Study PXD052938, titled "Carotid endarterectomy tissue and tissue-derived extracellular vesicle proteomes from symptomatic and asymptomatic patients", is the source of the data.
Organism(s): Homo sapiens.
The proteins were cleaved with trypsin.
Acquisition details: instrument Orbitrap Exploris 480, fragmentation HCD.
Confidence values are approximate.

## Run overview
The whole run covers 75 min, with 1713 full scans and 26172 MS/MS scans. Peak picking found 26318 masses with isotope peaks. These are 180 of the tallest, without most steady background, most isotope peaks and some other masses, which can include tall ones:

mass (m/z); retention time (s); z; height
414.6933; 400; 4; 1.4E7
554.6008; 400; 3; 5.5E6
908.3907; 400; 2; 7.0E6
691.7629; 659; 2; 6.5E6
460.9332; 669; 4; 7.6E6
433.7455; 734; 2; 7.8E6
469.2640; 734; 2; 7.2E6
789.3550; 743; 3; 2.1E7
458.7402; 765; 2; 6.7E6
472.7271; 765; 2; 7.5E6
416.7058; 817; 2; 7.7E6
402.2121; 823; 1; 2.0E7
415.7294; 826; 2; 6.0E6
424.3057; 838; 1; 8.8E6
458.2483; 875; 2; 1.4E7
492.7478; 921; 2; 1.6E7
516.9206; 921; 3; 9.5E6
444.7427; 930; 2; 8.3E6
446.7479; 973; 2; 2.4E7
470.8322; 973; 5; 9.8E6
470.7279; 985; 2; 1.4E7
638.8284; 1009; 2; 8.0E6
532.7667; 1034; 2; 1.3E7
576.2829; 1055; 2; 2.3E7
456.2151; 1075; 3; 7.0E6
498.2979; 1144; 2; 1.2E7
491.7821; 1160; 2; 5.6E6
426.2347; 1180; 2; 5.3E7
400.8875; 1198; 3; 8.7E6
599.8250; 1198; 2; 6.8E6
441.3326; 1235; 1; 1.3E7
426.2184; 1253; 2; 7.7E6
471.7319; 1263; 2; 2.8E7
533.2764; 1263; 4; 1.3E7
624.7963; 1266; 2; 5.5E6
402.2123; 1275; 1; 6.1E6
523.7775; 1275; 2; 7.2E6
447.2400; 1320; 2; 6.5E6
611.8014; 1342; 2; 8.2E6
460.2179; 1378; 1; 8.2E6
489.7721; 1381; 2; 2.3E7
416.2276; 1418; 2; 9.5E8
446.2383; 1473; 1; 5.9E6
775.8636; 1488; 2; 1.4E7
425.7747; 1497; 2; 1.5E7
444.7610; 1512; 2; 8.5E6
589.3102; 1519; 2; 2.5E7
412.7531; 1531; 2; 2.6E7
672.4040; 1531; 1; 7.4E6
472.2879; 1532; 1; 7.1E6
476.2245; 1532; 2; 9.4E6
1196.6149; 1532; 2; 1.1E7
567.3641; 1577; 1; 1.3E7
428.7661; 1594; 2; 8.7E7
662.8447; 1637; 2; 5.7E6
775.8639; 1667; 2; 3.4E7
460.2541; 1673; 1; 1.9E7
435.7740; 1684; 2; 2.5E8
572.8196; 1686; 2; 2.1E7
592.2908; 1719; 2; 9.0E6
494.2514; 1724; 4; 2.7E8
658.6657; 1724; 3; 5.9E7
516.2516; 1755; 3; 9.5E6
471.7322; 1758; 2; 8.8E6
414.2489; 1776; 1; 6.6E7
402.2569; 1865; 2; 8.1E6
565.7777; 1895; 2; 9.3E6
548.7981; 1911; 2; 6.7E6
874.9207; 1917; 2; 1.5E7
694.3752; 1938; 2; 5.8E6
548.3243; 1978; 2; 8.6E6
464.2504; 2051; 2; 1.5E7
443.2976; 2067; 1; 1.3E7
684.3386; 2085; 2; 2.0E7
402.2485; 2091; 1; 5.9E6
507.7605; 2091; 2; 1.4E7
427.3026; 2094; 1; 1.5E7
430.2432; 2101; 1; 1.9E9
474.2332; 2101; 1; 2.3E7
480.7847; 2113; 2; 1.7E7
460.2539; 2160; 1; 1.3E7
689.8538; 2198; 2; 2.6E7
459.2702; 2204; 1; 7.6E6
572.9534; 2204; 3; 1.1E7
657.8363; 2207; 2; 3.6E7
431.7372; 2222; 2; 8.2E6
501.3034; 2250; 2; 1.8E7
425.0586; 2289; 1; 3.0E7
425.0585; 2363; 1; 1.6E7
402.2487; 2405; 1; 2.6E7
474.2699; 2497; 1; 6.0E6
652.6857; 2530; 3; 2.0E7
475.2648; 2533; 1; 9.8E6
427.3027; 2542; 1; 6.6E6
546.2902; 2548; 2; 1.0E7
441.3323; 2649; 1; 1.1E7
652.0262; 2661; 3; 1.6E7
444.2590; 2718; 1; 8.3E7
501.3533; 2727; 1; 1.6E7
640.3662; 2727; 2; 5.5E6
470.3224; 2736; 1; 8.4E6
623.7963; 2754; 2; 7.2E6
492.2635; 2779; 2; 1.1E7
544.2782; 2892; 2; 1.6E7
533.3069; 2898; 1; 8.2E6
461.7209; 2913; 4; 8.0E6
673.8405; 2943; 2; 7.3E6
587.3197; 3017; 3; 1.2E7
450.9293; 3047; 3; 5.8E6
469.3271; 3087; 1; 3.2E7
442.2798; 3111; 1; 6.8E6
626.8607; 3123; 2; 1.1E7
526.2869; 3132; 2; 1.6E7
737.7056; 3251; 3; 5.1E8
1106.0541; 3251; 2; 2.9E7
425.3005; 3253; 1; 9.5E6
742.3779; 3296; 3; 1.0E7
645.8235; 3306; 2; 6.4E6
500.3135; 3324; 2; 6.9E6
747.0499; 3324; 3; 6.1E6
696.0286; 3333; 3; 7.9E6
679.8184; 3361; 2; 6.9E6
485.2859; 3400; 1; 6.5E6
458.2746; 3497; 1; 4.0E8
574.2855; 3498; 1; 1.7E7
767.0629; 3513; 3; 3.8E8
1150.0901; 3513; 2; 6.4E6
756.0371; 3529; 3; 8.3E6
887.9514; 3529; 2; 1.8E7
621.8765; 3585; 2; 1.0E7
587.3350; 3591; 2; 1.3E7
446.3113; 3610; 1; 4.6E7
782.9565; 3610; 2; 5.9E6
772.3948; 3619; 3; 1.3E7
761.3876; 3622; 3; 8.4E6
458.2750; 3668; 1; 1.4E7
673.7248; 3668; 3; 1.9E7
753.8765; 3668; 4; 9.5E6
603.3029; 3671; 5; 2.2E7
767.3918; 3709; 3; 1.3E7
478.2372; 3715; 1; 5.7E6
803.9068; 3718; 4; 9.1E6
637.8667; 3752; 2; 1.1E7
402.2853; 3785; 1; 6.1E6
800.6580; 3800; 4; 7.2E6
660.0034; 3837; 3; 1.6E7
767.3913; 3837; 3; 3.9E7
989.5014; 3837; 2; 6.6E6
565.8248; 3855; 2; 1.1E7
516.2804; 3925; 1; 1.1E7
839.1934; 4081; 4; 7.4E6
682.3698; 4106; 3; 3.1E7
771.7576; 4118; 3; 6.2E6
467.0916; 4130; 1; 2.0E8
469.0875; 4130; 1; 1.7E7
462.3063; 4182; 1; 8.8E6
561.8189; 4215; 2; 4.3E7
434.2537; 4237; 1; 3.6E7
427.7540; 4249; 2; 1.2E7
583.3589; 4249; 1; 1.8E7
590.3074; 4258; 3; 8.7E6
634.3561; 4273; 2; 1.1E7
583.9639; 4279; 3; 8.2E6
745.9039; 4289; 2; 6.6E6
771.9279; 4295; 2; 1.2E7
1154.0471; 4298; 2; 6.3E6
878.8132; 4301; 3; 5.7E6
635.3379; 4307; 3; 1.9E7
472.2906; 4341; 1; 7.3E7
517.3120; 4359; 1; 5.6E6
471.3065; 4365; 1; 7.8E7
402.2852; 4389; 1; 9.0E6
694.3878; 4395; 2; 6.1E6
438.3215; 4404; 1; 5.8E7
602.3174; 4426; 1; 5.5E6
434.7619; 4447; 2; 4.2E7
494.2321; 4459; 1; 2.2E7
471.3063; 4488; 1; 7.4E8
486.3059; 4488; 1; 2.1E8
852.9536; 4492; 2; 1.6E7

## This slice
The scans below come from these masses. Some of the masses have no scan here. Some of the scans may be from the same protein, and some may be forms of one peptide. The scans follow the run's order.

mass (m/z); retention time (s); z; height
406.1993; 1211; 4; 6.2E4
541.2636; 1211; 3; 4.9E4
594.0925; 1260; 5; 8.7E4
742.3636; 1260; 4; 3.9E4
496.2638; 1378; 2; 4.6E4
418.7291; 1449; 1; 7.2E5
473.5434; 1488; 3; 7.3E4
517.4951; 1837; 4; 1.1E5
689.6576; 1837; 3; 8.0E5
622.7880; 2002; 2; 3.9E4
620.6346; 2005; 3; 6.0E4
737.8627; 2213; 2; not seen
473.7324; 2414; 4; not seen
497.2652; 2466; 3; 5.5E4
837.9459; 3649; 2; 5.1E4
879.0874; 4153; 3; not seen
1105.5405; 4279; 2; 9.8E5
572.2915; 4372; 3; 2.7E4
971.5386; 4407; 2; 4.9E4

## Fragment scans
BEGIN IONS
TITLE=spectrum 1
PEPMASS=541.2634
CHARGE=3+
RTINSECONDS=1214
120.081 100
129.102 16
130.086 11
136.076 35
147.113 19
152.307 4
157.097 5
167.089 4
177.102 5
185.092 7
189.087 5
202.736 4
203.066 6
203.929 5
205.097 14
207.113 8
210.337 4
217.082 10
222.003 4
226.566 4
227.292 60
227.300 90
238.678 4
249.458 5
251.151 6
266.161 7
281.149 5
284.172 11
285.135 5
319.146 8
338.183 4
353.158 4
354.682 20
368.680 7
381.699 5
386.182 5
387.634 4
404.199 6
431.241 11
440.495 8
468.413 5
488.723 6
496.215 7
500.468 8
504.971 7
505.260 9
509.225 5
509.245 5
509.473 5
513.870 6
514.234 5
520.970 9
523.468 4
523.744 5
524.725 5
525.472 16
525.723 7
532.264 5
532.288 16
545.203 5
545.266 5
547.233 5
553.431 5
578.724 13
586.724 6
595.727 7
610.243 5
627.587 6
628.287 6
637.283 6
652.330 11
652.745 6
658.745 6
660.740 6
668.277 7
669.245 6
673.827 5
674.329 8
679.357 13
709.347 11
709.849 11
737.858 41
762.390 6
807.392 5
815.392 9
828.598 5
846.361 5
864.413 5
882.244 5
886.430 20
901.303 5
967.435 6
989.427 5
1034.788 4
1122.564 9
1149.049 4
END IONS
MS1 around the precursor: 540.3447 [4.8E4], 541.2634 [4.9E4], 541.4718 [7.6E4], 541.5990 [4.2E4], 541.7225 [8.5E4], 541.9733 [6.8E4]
Putative peptide: FGASHHVAYFEASAK - 0.99
Protein: Ras-related protein R-Ras (RRAS, P10301)
Peak annotations: 120.081 -> imm F; 129.102 -> y1-18; 130.086 -> y1-17; 136.076 -> imm Y; 147.113 -> y1; 177.102 -> a2; 205.097 -> b2; 319.146 -> b6^2+; 353.158 -> int GASH; 368.680 -> b7^2+; 404.199 -> b8^2+; 505.260 -> y5; 637.283 -> b6; 652.330 -> y6; 673.827 -> y12^2+; 674.329 -> y12^2+ 13C; 709.347 -> y13^2+; 709.849 -> y13^2+ 13C; 737.858 -> y14^2+; 807.392 -> b8; 815.392 -> y7; 886.430 -> y8; 1122.564 -> y10

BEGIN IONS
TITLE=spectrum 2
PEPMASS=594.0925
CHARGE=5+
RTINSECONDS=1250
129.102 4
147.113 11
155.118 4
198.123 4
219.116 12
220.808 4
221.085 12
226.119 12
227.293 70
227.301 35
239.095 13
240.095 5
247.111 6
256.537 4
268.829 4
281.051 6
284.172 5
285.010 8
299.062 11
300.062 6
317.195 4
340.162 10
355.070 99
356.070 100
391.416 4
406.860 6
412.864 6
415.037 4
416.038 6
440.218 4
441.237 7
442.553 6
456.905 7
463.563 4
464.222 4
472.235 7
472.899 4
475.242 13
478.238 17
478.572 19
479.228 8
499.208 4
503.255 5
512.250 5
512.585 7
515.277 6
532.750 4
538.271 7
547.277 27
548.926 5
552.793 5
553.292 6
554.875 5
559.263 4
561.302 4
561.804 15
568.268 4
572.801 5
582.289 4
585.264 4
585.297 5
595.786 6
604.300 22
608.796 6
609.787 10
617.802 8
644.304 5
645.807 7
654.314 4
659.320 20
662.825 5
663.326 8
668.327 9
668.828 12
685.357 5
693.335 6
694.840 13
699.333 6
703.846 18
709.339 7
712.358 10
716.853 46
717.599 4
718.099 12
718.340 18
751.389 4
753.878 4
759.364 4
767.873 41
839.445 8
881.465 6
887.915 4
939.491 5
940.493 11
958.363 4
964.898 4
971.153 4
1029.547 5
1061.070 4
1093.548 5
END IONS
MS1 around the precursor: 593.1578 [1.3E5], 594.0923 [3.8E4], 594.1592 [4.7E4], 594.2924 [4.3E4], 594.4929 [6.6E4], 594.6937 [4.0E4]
Putative peptide: VPGNFHVSTHSATAQPQNPDM[Oxidation]THVIHK - 0.90
Protein: Endoplasmic reticulum-Golgi intermediate compartment protein 1 (ERGIC1, Q969X5)
Peak annotations: 129.102 -> y1-18; 147.113 -> y1; 284.172 -> y2; 317.195 -> y5^2+; 340.162 -> int PQN; 441.237 -> y7^2+; 478.238 -> y12^3+; 478.572 -> y12^3+ 13C; 512.250 -> b15^3+; 512.585 -> b15^3+ 13C; 515.277 -> y9-64^2+; 538.271 -> y9-18^2+; 547.277 -> y9^2+; 582.289 -> b11^2+; 595.786 -> y10-17^2+; 604.300 -> y10^2+; 608.796 -> b12-18^2+; 617.802 -> b12^2+; 659.320 -> b13-18^2+; 668.327 -> b13^2+; 668.828 -> b13^2+ 13C; 694.840 -> b14-18^2+; 703.846 -> b14^2+; 716.853 -> y12^2+; 751.389 -> b7; 759.364 -> b15-17^2+; 767.873 -> b15^2+; 881.465 -> y7; 1029.547 -> y9-64; 1093.548 -> y9

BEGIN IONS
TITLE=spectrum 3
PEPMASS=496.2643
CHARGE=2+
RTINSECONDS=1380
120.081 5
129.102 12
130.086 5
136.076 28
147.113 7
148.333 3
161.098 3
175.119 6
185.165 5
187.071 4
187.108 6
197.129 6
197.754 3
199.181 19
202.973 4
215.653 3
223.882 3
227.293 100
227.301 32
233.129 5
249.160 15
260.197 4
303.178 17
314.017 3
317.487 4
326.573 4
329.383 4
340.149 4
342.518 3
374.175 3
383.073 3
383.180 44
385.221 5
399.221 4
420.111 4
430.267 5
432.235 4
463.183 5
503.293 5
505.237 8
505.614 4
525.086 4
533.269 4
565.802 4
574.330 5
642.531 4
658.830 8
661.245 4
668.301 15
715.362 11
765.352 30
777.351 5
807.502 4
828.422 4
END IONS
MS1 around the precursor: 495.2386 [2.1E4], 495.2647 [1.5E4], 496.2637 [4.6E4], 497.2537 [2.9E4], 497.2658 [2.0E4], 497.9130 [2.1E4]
Putative peptide: LIPYSDQR - 0.99
Protein: Transmembrane protein 106B (TMEM106B, Q9NUM4)
Peak annotations: 136.076 -> imm Y; 175.119 -> y1; 199.181 -> a2; 303.178 -> y2; 374.175 -> y6-18^2+; 383.180 -> y6^2+; 463.183 -> int PYSD; 505.237 -> y4; 574.330 -> b5; 668.301 -> y5; 765.352 -> y6

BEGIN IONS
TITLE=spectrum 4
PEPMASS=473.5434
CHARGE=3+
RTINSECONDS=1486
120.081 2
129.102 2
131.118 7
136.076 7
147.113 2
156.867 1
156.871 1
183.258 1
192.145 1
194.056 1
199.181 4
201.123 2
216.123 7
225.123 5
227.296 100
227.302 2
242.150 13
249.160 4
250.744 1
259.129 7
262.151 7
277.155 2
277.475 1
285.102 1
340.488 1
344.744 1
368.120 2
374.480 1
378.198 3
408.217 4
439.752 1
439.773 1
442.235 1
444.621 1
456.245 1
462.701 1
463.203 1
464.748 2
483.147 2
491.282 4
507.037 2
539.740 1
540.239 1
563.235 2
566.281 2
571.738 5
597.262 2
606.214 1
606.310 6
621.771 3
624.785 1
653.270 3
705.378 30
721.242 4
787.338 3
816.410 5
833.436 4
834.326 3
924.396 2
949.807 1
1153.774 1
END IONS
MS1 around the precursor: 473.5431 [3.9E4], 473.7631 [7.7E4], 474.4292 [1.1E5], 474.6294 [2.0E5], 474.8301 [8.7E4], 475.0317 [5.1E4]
Putative peptide: IYAM[Oxidation]HW[Trp->Kynurenin]GYDSR - 0.40
Protein: Guanine nucleotide-binding protein subunit beta-4 (GNB4, Q9HAV0), if the peptide is right
Peak annotations: 136.076 -> imm Y; 249.160 -> a2; 262.151 -> y2; 277.155 -> b2; 462.701 -> y7^2+; 463.203 -> y7^2+ 13C; 539.740 -> y9-64^2+; 540.239 -> y4; 571.738 -> y9^2+; 597.262 -> y5; 653.270 -> y10^2+; 787.338 -> y6; 924.396 -> y7

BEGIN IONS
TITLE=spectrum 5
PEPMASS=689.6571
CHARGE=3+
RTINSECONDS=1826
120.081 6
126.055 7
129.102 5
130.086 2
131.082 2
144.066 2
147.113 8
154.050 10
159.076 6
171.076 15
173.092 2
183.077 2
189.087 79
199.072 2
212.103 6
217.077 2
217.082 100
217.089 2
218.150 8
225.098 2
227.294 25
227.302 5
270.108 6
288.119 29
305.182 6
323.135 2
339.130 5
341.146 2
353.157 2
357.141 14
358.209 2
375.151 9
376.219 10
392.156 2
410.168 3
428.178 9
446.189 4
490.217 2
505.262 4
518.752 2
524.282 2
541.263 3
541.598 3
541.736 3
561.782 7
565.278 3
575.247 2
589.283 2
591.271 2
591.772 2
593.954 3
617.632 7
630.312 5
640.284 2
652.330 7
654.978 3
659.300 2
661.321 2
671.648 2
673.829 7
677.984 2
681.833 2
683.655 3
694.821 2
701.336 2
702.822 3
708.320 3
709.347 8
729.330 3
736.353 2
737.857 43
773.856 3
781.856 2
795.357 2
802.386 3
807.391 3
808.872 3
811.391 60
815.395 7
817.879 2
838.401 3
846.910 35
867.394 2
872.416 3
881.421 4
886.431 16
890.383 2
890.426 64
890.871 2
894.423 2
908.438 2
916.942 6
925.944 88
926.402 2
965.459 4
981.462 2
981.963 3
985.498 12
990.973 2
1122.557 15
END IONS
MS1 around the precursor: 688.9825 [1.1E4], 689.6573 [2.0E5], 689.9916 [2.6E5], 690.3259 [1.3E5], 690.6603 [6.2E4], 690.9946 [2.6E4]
Relative to scan 1, this peptide measures about 445.18 Da heavier. Recurring here: that scan's y5, y6, y7, y8, y10, y12^2+, y13^2+ and y14^2+. Shifted by that mass, divided by the ion's charge: that scan's b6^2+ to 541.736 (b11^2+ here), b7^2+ to 591.271 (b12^2+ here).
Putative peptide: SEASAFGASHHVAYFEASAK - 0.99
Protein: Ras-related protein R-Ras (RRAS, P10301)
Peak annotations: 120.081 -> imm F; 129.102 -> y1-18; 130.086 -> y1-17; 131.082 -> int AS-28; 147.113 -> y1; 159.076 -> int AS; 189.087 -> a2; 199.072 -> b2-18; 217.082 -> b2; 218.150 -> y2; 225.098 -> int SH; 270.108 -> b3-18; 288.119 -> b3; 305.182 -> y3; 353.157 -> int GASH; 357.141 -> b4-18; 358.209 -> y4-18; 375.151 -> b4; 376.219 -> y4; 428.178 -> b5-18; 446.189 -> b5; 505.262 -> y5; 541.736 -> b11^2+; 561.782 -> y10^2+; 575.247 -> b6-18; 591.271 -> b12^2+; 591.772 -> b12^2+ 13C; 593.954 -> y17^3+; 617.632 -> y18^3+; 630.312 -> y11^2+; 652.330 -> y6; 673.829 -> y12^2+; 683.655 -> prec-18^3+; 708.320 -> b14^2+; 709.347 -> y13^2+; 737.857 -> y14^2+; 781.856 -> b15^2+; 802.386 -> y15-18^2+; 811.391 -> y15^2+; 815.395 -> y7; 838.401 -> y16-17^2+; 846.910 -> y16^2+; 881.421 -> y17-18^2+; 886.431 -> y8; 890.426 -> y17^2+; 916.942 -> y18-18^2+; 925.944 -> y18^2+; 981.462 -> y19-18^2+; 981.963 -> y19-18^2+ 13C; 985.498 -> y9; 1122.557 -> y10

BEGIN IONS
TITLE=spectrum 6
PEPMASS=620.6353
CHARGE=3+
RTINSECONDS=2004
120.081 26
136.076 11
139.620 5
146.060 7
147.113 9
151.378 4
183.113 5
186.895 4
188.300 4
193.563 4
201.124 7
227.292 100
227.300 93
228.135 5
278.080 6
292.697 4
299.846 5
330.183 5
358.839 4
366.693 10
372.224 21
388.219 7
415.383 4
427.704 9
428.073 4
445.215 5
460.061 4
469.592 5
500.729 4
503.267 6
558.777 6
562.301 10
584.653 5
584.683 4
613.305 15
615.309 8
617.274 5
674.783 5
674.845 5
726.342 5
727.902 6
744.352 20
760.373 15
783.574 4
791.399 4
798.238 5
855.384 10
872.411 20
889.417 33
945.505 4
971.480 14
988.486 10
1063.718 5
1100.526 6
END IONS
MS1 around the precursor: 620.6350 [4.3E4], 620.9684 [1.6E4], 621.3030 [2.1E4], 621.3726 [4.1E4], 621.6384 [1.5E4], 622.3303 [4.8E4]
Putative peptide: DNRNLFEVQENEPQK - 0.99
Protein: Voltage-dependent calcium channel subunit alpha-2/delta-2 (CACNA2D2, Q9NY47)
Peak annotations: 120.081 -> imm F; 147.113 -> y1; 372.224 -> y3; 427.704 -> y7-18^2+; 445.215 -> b7^2+; 558.777 -> b9^2+; 613.305 -> b5; 615.309 -> y5; 726.342 -> y6-18; 744.352 -> y6; 760.373 -> b6; 855.384 -> y7-17; 872.411 -> y7; 889.417 -> b7; 971.480 -> y8; 988.486 -> b8; 1100.526 -> y9

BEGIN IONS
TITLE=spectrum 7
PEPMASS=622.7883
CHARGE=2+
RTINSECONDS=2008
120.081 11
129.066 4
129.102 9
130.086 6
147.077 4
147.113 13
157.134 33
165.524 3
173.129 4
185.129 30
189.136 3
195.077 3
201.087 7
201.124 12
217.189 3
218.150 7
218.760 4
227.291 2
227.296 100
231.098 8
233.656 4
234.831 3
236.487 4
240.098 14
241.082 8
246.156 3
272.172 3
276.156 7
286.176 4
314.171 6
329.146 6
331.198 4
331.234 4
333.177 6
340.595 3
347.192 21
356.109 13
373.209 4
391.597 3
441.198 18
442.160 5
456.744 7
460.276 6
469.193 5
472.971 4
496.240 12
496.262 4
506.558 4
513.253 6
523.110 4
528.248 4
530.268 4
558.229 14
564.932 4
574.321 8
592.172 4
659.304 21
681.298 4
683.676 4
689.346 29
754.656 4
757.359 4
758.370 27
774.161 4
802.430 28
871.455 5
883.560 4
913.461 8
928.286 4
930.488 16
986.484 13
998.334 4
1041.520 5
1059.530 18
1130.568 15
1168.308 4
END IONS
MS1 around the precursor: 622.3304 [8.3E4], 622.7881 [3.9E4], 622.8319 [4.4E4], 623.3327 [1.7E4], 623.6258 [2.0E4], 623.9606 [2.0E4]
Putative peptide: EEDIVYYDAK - 0.99
Protein: Voltage-dependent calcium channel subunit alpha-2/delta-2 (CACNA2D2, Q9NY47)
Peak annotations: 129.102 -> y1-18; 130.086 -> y1-17; 147.113 -> y1; 201.124 -> y2-17; 218.150 -> y2; 231.098 -> a2; 241.082 -> b2-18; 333.177 -> y3; 356.109 -> b3-18; 442.160 -> int YYD; 469.193 -> b4-18; 496.240 -> y4; 659.304 -> y5; 758.370 -> y6; 871.455 -> y7; 986.484 -> y8

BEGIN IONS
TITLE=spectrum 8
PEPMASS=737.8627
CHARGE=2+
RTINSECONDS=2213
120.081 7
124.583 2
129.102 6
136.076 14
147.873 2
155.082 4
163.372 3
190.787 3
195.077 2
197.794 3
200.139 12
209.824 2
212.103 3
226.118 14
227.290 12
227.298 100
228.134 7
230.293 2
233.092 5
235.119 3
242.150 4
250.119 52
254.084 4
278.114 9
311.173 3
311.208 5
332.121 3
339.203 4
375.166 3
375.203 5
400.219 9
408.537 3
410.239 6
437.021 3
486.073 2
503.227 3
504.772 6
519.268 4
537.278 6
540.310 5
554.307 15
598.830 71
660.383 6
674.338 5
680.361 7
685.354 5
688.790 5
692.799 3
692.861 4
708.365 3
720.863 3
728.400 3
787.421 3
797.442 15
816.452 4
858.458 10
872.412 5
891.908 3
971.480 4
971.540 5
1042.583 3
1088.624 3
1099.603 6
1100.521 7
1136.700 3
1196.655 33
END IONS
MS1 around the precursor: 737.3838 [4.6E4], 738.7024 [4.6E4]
Relative to scan 6, the neutral mass is about 385.17 Da lighter. The peaks in common include scan 6's y7, y8 and y9. Moved by the same mass: scan 6's b5 to 228.134 (b2 here), b6 to 375.203 (b3 here).
Putative peptide: NLFEVQENEPQK - 0.90
Protein: Voltage-dependent calcium channel subunit alpha-2/delta-2 (CACNA2D2, Q9NY47)
Peak annotations: 120.081 -> imm F; 129.102 -> y1-18; 200.139 -> a2; 228.134 -> b2; 375.203 -> b3; 872.412 -> y7; 971.480 -> y8; 1100.521 -> y9

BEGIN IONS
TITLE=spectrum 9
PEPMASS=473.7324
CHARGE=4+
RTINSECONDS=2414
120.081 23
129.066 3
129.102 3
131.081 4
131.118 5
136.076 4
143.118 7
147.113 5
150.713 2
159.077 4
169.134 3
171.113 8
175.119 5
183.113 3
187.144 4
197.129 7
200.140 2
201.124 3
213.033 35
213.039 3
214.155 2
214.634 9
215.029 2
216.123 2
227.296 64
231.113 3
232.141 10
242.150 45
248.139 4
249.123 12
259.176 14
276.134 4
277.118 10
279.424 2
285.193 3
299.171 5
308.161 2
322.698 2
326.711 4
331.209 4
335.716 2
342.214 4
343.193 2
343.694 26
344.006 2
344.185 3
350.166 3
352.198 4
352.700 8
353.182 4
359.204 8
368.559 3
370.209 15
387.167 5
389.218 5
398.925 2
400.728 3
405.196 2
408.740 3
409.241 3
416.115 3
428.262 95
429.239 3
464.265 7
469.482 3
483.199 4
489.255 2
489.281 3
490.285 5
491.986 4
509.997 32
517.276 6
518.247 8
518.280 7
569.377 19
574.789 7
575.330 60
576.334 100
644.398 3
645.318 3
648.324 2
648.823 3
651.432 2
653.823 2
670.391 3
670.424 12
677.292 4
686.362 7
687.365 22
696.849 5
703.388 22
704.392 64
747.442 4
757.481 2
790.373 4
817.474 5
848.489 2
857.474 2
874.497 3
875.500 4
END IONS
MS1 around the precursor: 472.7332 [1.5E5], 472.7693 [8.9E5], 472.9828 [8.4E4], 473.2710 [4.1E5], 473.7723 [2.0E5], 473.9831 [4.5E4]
Putative peptide: QFHSPFIFREEDPSR - 0.90
Protein: Integrin alpha-11 (ITGA11, Q9UKX5)
Peak annotations: 120.081 -> imm F; 175.119 -> y1; 248.139 -> a2; 276.134 -> b2; 359.204 -> y3; 483.199 -> b4-17; 518.247 -> y8^2+; 574.789 -> y9^2+; 648.324 -> y10^2+; 648.823 -> y10^2+ 13C; 696.849 -> y11^2+

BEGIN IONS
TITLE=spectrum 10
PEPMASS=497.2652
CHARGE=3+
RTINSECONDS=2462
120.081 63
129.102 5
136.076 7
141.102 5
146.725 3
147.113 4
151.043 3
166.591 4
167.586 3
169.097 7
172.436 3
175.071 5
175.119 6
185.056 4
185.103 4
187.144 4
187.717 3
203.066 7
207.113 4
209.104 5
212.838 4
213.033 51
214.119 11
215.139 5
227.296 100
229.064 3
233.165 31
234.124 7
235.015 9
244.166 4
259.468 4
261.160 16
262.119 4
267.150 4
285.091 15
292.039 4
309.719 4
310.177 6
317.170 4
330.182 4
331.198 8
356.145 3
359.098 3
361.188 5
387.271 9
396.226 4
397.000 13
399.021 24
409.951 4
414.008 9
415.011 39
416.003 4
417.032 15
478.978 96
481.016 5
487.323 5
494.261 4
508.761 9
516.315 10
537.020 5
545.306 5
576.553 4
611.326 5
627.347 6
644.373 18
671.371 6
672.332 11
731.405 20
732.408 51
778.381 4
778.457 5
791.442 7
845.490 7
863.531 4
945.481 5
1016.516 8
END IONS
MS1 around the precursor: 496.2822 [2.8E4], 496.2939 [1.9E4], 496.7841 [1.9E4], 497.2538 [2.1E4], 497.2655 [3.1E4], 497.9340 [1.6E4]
Putative peptide: VNFLASNIHYPSK - 0.99
Protein: Pantetheinase (VNN1, O95497)
Peak annotations: 120.081 -> imm F; 129.102 -> y1-18; 136.076 -> imm Y; 147.113 -> y1; 214.119 -> b2; 331.198 -> y3; 361.188 -> b3; 494.261 -> y4; 508.761 -> y9^2+; 545.306 -> b5; 945.481 -> y8; 1016.516 -> y9

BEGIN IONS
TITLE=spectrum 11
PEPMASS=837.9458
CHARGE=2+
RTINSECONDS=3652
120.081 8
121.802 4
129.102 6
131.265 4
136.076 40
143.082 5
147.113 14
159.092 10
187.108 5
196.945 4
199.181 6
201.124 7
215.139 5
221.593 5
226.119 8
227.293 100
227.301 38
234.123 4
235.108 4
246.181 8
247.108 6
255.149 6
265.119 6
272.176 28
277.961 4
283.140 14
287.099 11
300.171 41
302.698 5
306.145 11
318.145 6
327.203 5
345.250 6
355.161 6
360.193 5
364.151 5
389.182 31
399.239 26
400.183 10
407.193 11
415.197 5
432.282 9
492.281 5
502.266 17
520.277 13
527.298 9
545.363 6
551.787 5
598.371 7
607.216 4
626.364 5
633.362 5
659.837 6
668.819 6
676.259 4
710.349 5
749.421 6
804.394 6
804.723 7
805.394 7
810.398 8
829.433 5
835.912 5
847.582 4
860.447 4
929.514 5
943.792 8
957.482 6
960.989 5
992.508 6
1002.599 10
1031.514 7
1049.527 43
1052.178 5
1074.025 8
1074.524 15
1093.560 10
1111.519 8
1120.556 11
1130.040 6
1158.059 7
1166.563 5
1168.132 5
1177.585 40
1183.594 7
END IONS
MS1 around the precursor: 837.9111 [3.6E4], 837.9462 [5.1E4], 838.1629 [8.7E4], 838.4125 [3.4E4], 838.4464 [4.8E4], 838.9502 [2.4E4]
Putative peptide: WLVVGAPLETNGYQK - 0.99
Protein: Integrin alpha-11 (ITGA11, Q9UKX5)
Peak annotations: 129.102 -> y1-18; 136.076 -> imm Y; 147.113 -> y1; 159.092 -> imm W; 226.119 -> int GAP; 272.176 -> a2; 300.171 -> b2; 327.203 -> int VVGA; 399.239 -> b3; 598.371 -> a6; 626.364 -> b6; 710.349 -> y6; 829.433 -> prec-17^2+; 1031.514 -> y9-18; 1049.527 -> y9; 1120.556 -> y10; 1177.585 -> y11

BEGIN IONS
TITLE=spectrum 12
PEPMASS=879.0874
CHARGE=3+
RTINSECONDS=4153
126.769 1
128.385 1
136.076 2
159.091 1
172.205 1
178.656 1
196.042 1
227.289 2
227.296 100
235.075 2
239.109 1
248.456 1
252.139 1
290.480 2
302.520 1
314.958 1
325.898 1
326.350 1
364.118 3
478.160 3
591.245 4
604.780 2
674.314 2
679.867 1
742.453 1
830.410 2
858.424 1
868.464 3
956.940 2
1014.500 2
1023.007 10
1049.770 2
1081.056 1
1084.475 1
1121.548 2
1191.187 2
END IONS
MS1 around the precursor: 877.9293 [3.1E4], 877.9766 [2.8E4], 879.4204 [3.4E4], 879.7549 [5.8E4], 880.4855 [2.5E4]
Putative peptide: M[Oxidation]SENIPNEVYALGAFDGLHTVEGR - 0.60
Protein: Pantetheinase (VNN1, O95497), if the peptide is right
Peak annotations: 136.076 -> imm Y; 235.075 -> b2; 364.118 -> b3; 478.160 -> b4; 591.245 -> b5; 868.464 -> y8; 1014.500 -> y19-17^2+; 1023.007 -> y19^2+

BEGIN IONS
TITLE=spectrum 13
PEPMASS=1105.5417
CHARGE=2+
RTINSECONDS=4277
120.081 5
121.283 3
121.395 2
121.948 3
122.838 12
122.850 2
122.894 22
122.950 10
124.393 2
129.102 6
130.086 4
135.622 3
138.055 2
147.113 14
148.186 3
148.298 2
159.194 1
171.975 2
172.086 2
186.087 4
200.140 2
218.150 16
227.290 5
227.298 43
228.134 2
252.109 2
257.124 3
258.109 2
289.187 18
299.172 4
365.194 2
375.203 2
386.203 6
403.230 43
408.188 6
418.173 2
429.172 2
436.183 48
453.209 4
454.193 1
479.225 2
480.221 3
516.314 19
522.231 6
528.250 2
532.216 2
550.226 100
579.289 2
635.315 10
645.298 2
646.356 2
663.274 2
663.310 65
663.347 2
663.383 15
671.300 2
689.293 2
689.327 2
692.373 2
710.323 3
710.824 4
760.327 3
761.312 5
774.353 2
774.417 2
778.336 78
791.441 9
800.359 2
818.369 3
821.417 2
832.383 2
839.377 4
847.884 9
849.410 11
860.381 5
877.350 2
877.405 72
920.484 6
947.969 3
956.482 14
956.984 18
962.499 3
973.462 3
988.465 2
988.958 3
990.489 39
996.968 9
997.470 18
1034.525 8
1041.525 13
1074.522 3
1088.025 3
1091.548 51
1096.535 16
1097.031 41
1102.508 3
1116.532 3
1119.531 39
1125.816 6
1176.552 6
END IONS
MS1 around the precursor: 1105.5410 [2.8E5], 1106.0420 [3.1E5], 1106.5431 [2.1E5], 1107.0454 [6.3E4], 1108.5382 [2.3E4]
Putative peptide: not identified

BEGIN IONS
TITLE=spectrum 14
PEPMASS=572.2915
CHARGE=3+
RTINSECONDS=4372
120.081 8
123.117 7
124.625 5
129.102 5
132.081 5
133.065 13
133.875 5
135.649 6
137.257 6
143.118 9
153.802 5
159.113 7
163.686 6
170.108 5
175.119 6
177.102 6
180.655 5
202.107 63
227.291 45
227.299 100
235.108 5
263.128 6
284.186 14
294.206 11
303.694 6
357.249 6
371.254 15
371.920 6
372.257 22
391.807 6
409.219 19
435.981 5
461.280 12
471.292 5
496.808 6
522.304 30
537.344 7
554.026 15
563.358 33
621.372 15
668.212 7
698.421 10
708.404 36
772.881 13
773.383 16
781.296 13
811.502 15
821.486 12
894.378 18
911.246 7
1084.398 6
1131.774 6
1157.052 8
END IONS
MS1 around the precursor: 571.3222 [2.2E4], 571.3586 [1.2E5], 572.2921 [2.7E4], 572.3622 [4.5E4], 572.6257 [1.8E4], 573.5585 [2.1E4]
Putative peptide: GLGTDEDAIISVLAYR, carrying a sodium ion in place of a proton (+21.982 Da) at an undetermined site - 0.90
Protein: Annexin A4 (ANXA4, P09525)
Peak annotations: 143.118 -> a2; 175.119 -> y1; 409.219 -> y3; 522.304 -> y4; 621.372 -> y5; 708.404 -> y6; 772.881 -> y14^2+; 773.383 -> y14^2+ 13C; 781.296 -> b8; 821.486 -> y7; 894.378 -> b9

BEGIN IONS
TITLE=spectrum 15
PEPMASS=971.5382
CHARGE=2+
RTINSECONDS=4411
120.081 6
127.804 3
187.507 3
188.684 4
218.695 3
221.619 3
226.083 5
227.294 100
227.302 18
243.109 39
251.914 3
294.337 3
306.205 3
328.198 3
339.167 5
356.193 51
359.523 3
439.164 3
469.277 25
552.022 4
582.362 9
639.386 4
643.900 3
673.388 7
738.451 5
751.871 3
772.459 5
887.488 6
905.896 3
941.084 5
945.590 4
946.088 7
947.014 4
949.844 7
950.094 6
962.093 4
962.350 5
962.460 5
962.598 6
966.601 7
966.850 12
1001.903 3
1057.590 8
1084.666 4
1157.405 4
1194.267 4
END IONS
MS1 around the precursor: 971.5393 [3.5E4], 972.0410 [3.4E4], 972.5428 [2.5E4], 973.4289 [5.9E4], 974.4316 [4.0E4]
Putative peptide: NQLILGVM[Oxidation]GIDVALNDIK - 0.99
Protein: Voltage-dependent calcium channel subunit alpha-2/delta-2 (CACNA2D2, Q9NY47)
Peak annotations: 226.083 -> b2-17; 243.109 -> b2; 328.198 -> a3; 339.167 -> b3-17; 356.193 -> b3; 469.277 -> b4; 582.362 -> b5; 639.386 -> b6; 673.388 -> y6; 738.451 -> b7; 772.459 -> y7; 887.488 -> y8; 1057.590 -> y10

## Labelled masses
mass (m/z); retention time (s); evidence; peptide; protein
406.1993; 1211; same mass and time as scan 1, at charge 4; FGASHHVAYFEASAK; RRAS
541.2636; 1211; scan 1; FGASHHVAYFEASAK; RRAS
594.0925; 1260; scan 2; VPGNFHVSTHSATAQPQNPDM[Oxidation]THVIHK; ERGIC1
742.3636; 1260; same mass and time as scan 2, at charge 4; VPGNFHVSTHSATAQPQNPDM[Oxidation]THVIHK; ERGIC1
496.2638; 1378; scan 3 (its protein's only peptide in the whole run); LIPYSDQR; TMEM106B (rests on one peptide)
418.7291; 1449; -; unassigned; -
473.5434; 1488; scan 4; IYAM[Oxidation]HW[Trp->Kynurenin]GYDSR (only a guess); GNB4, if the peptide is right
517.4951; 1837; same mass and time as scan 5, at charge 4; SEASAFGASHHVAYFEASAK; RRAS
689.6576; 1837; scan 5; SEASAFGASHHVAYFEASAK; RRAS
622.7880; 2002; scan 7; EEDIVYYDAK; CACNA2D2
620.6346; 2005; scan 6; DNRNLFEVQENEPQK; CACNA2D2
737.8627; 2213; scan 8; NLFEVQENEPQK; CACNA2D2
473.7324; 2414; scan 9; QFHSPFIFREEDPSR; ITGA11
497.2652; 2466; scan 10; VNFLASNIHYPSK; VNN1
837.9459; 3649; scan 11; WLVVGAPLETNGYQK; ITGA11
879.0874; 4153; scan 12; M[Oxidation]SENIPNEVYALGAFDGLHTVEGR (uncertain); VNN1, if the peptide is right
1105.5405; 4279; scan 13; unassigned; -
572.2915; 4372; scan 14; GLGTDEDAIISVLAYR, carrying a sodium ion in place of a proton (+21.982 Da) at an undetermined site; ANXA4
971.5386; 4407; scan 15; NQLILGVM[Oxidation]GIDVALNDIK; CACNA2D2

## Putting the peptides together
- Scans 1 and 5: 2 peptides of Ras-related protein R-Ras (RRAS, P10301). These scans cover residues 155-174 of its 218 residues.
- Scans 6, 7, 8 and 15: 4 peptides of Voltage-dependent calcium channel subunit alpha-2/delta-2 (CACNA2D2, Q9NY47). These scans cover residues 100-114, 156-165 and 518-535 of its 1150 residues.
- Scans 9 and 11: 2 peptides of Integrin alpha-11 (ITGA11, Q9UKX5). These scans cover residues 55-69 and 1112-1126 of its 1188 residues.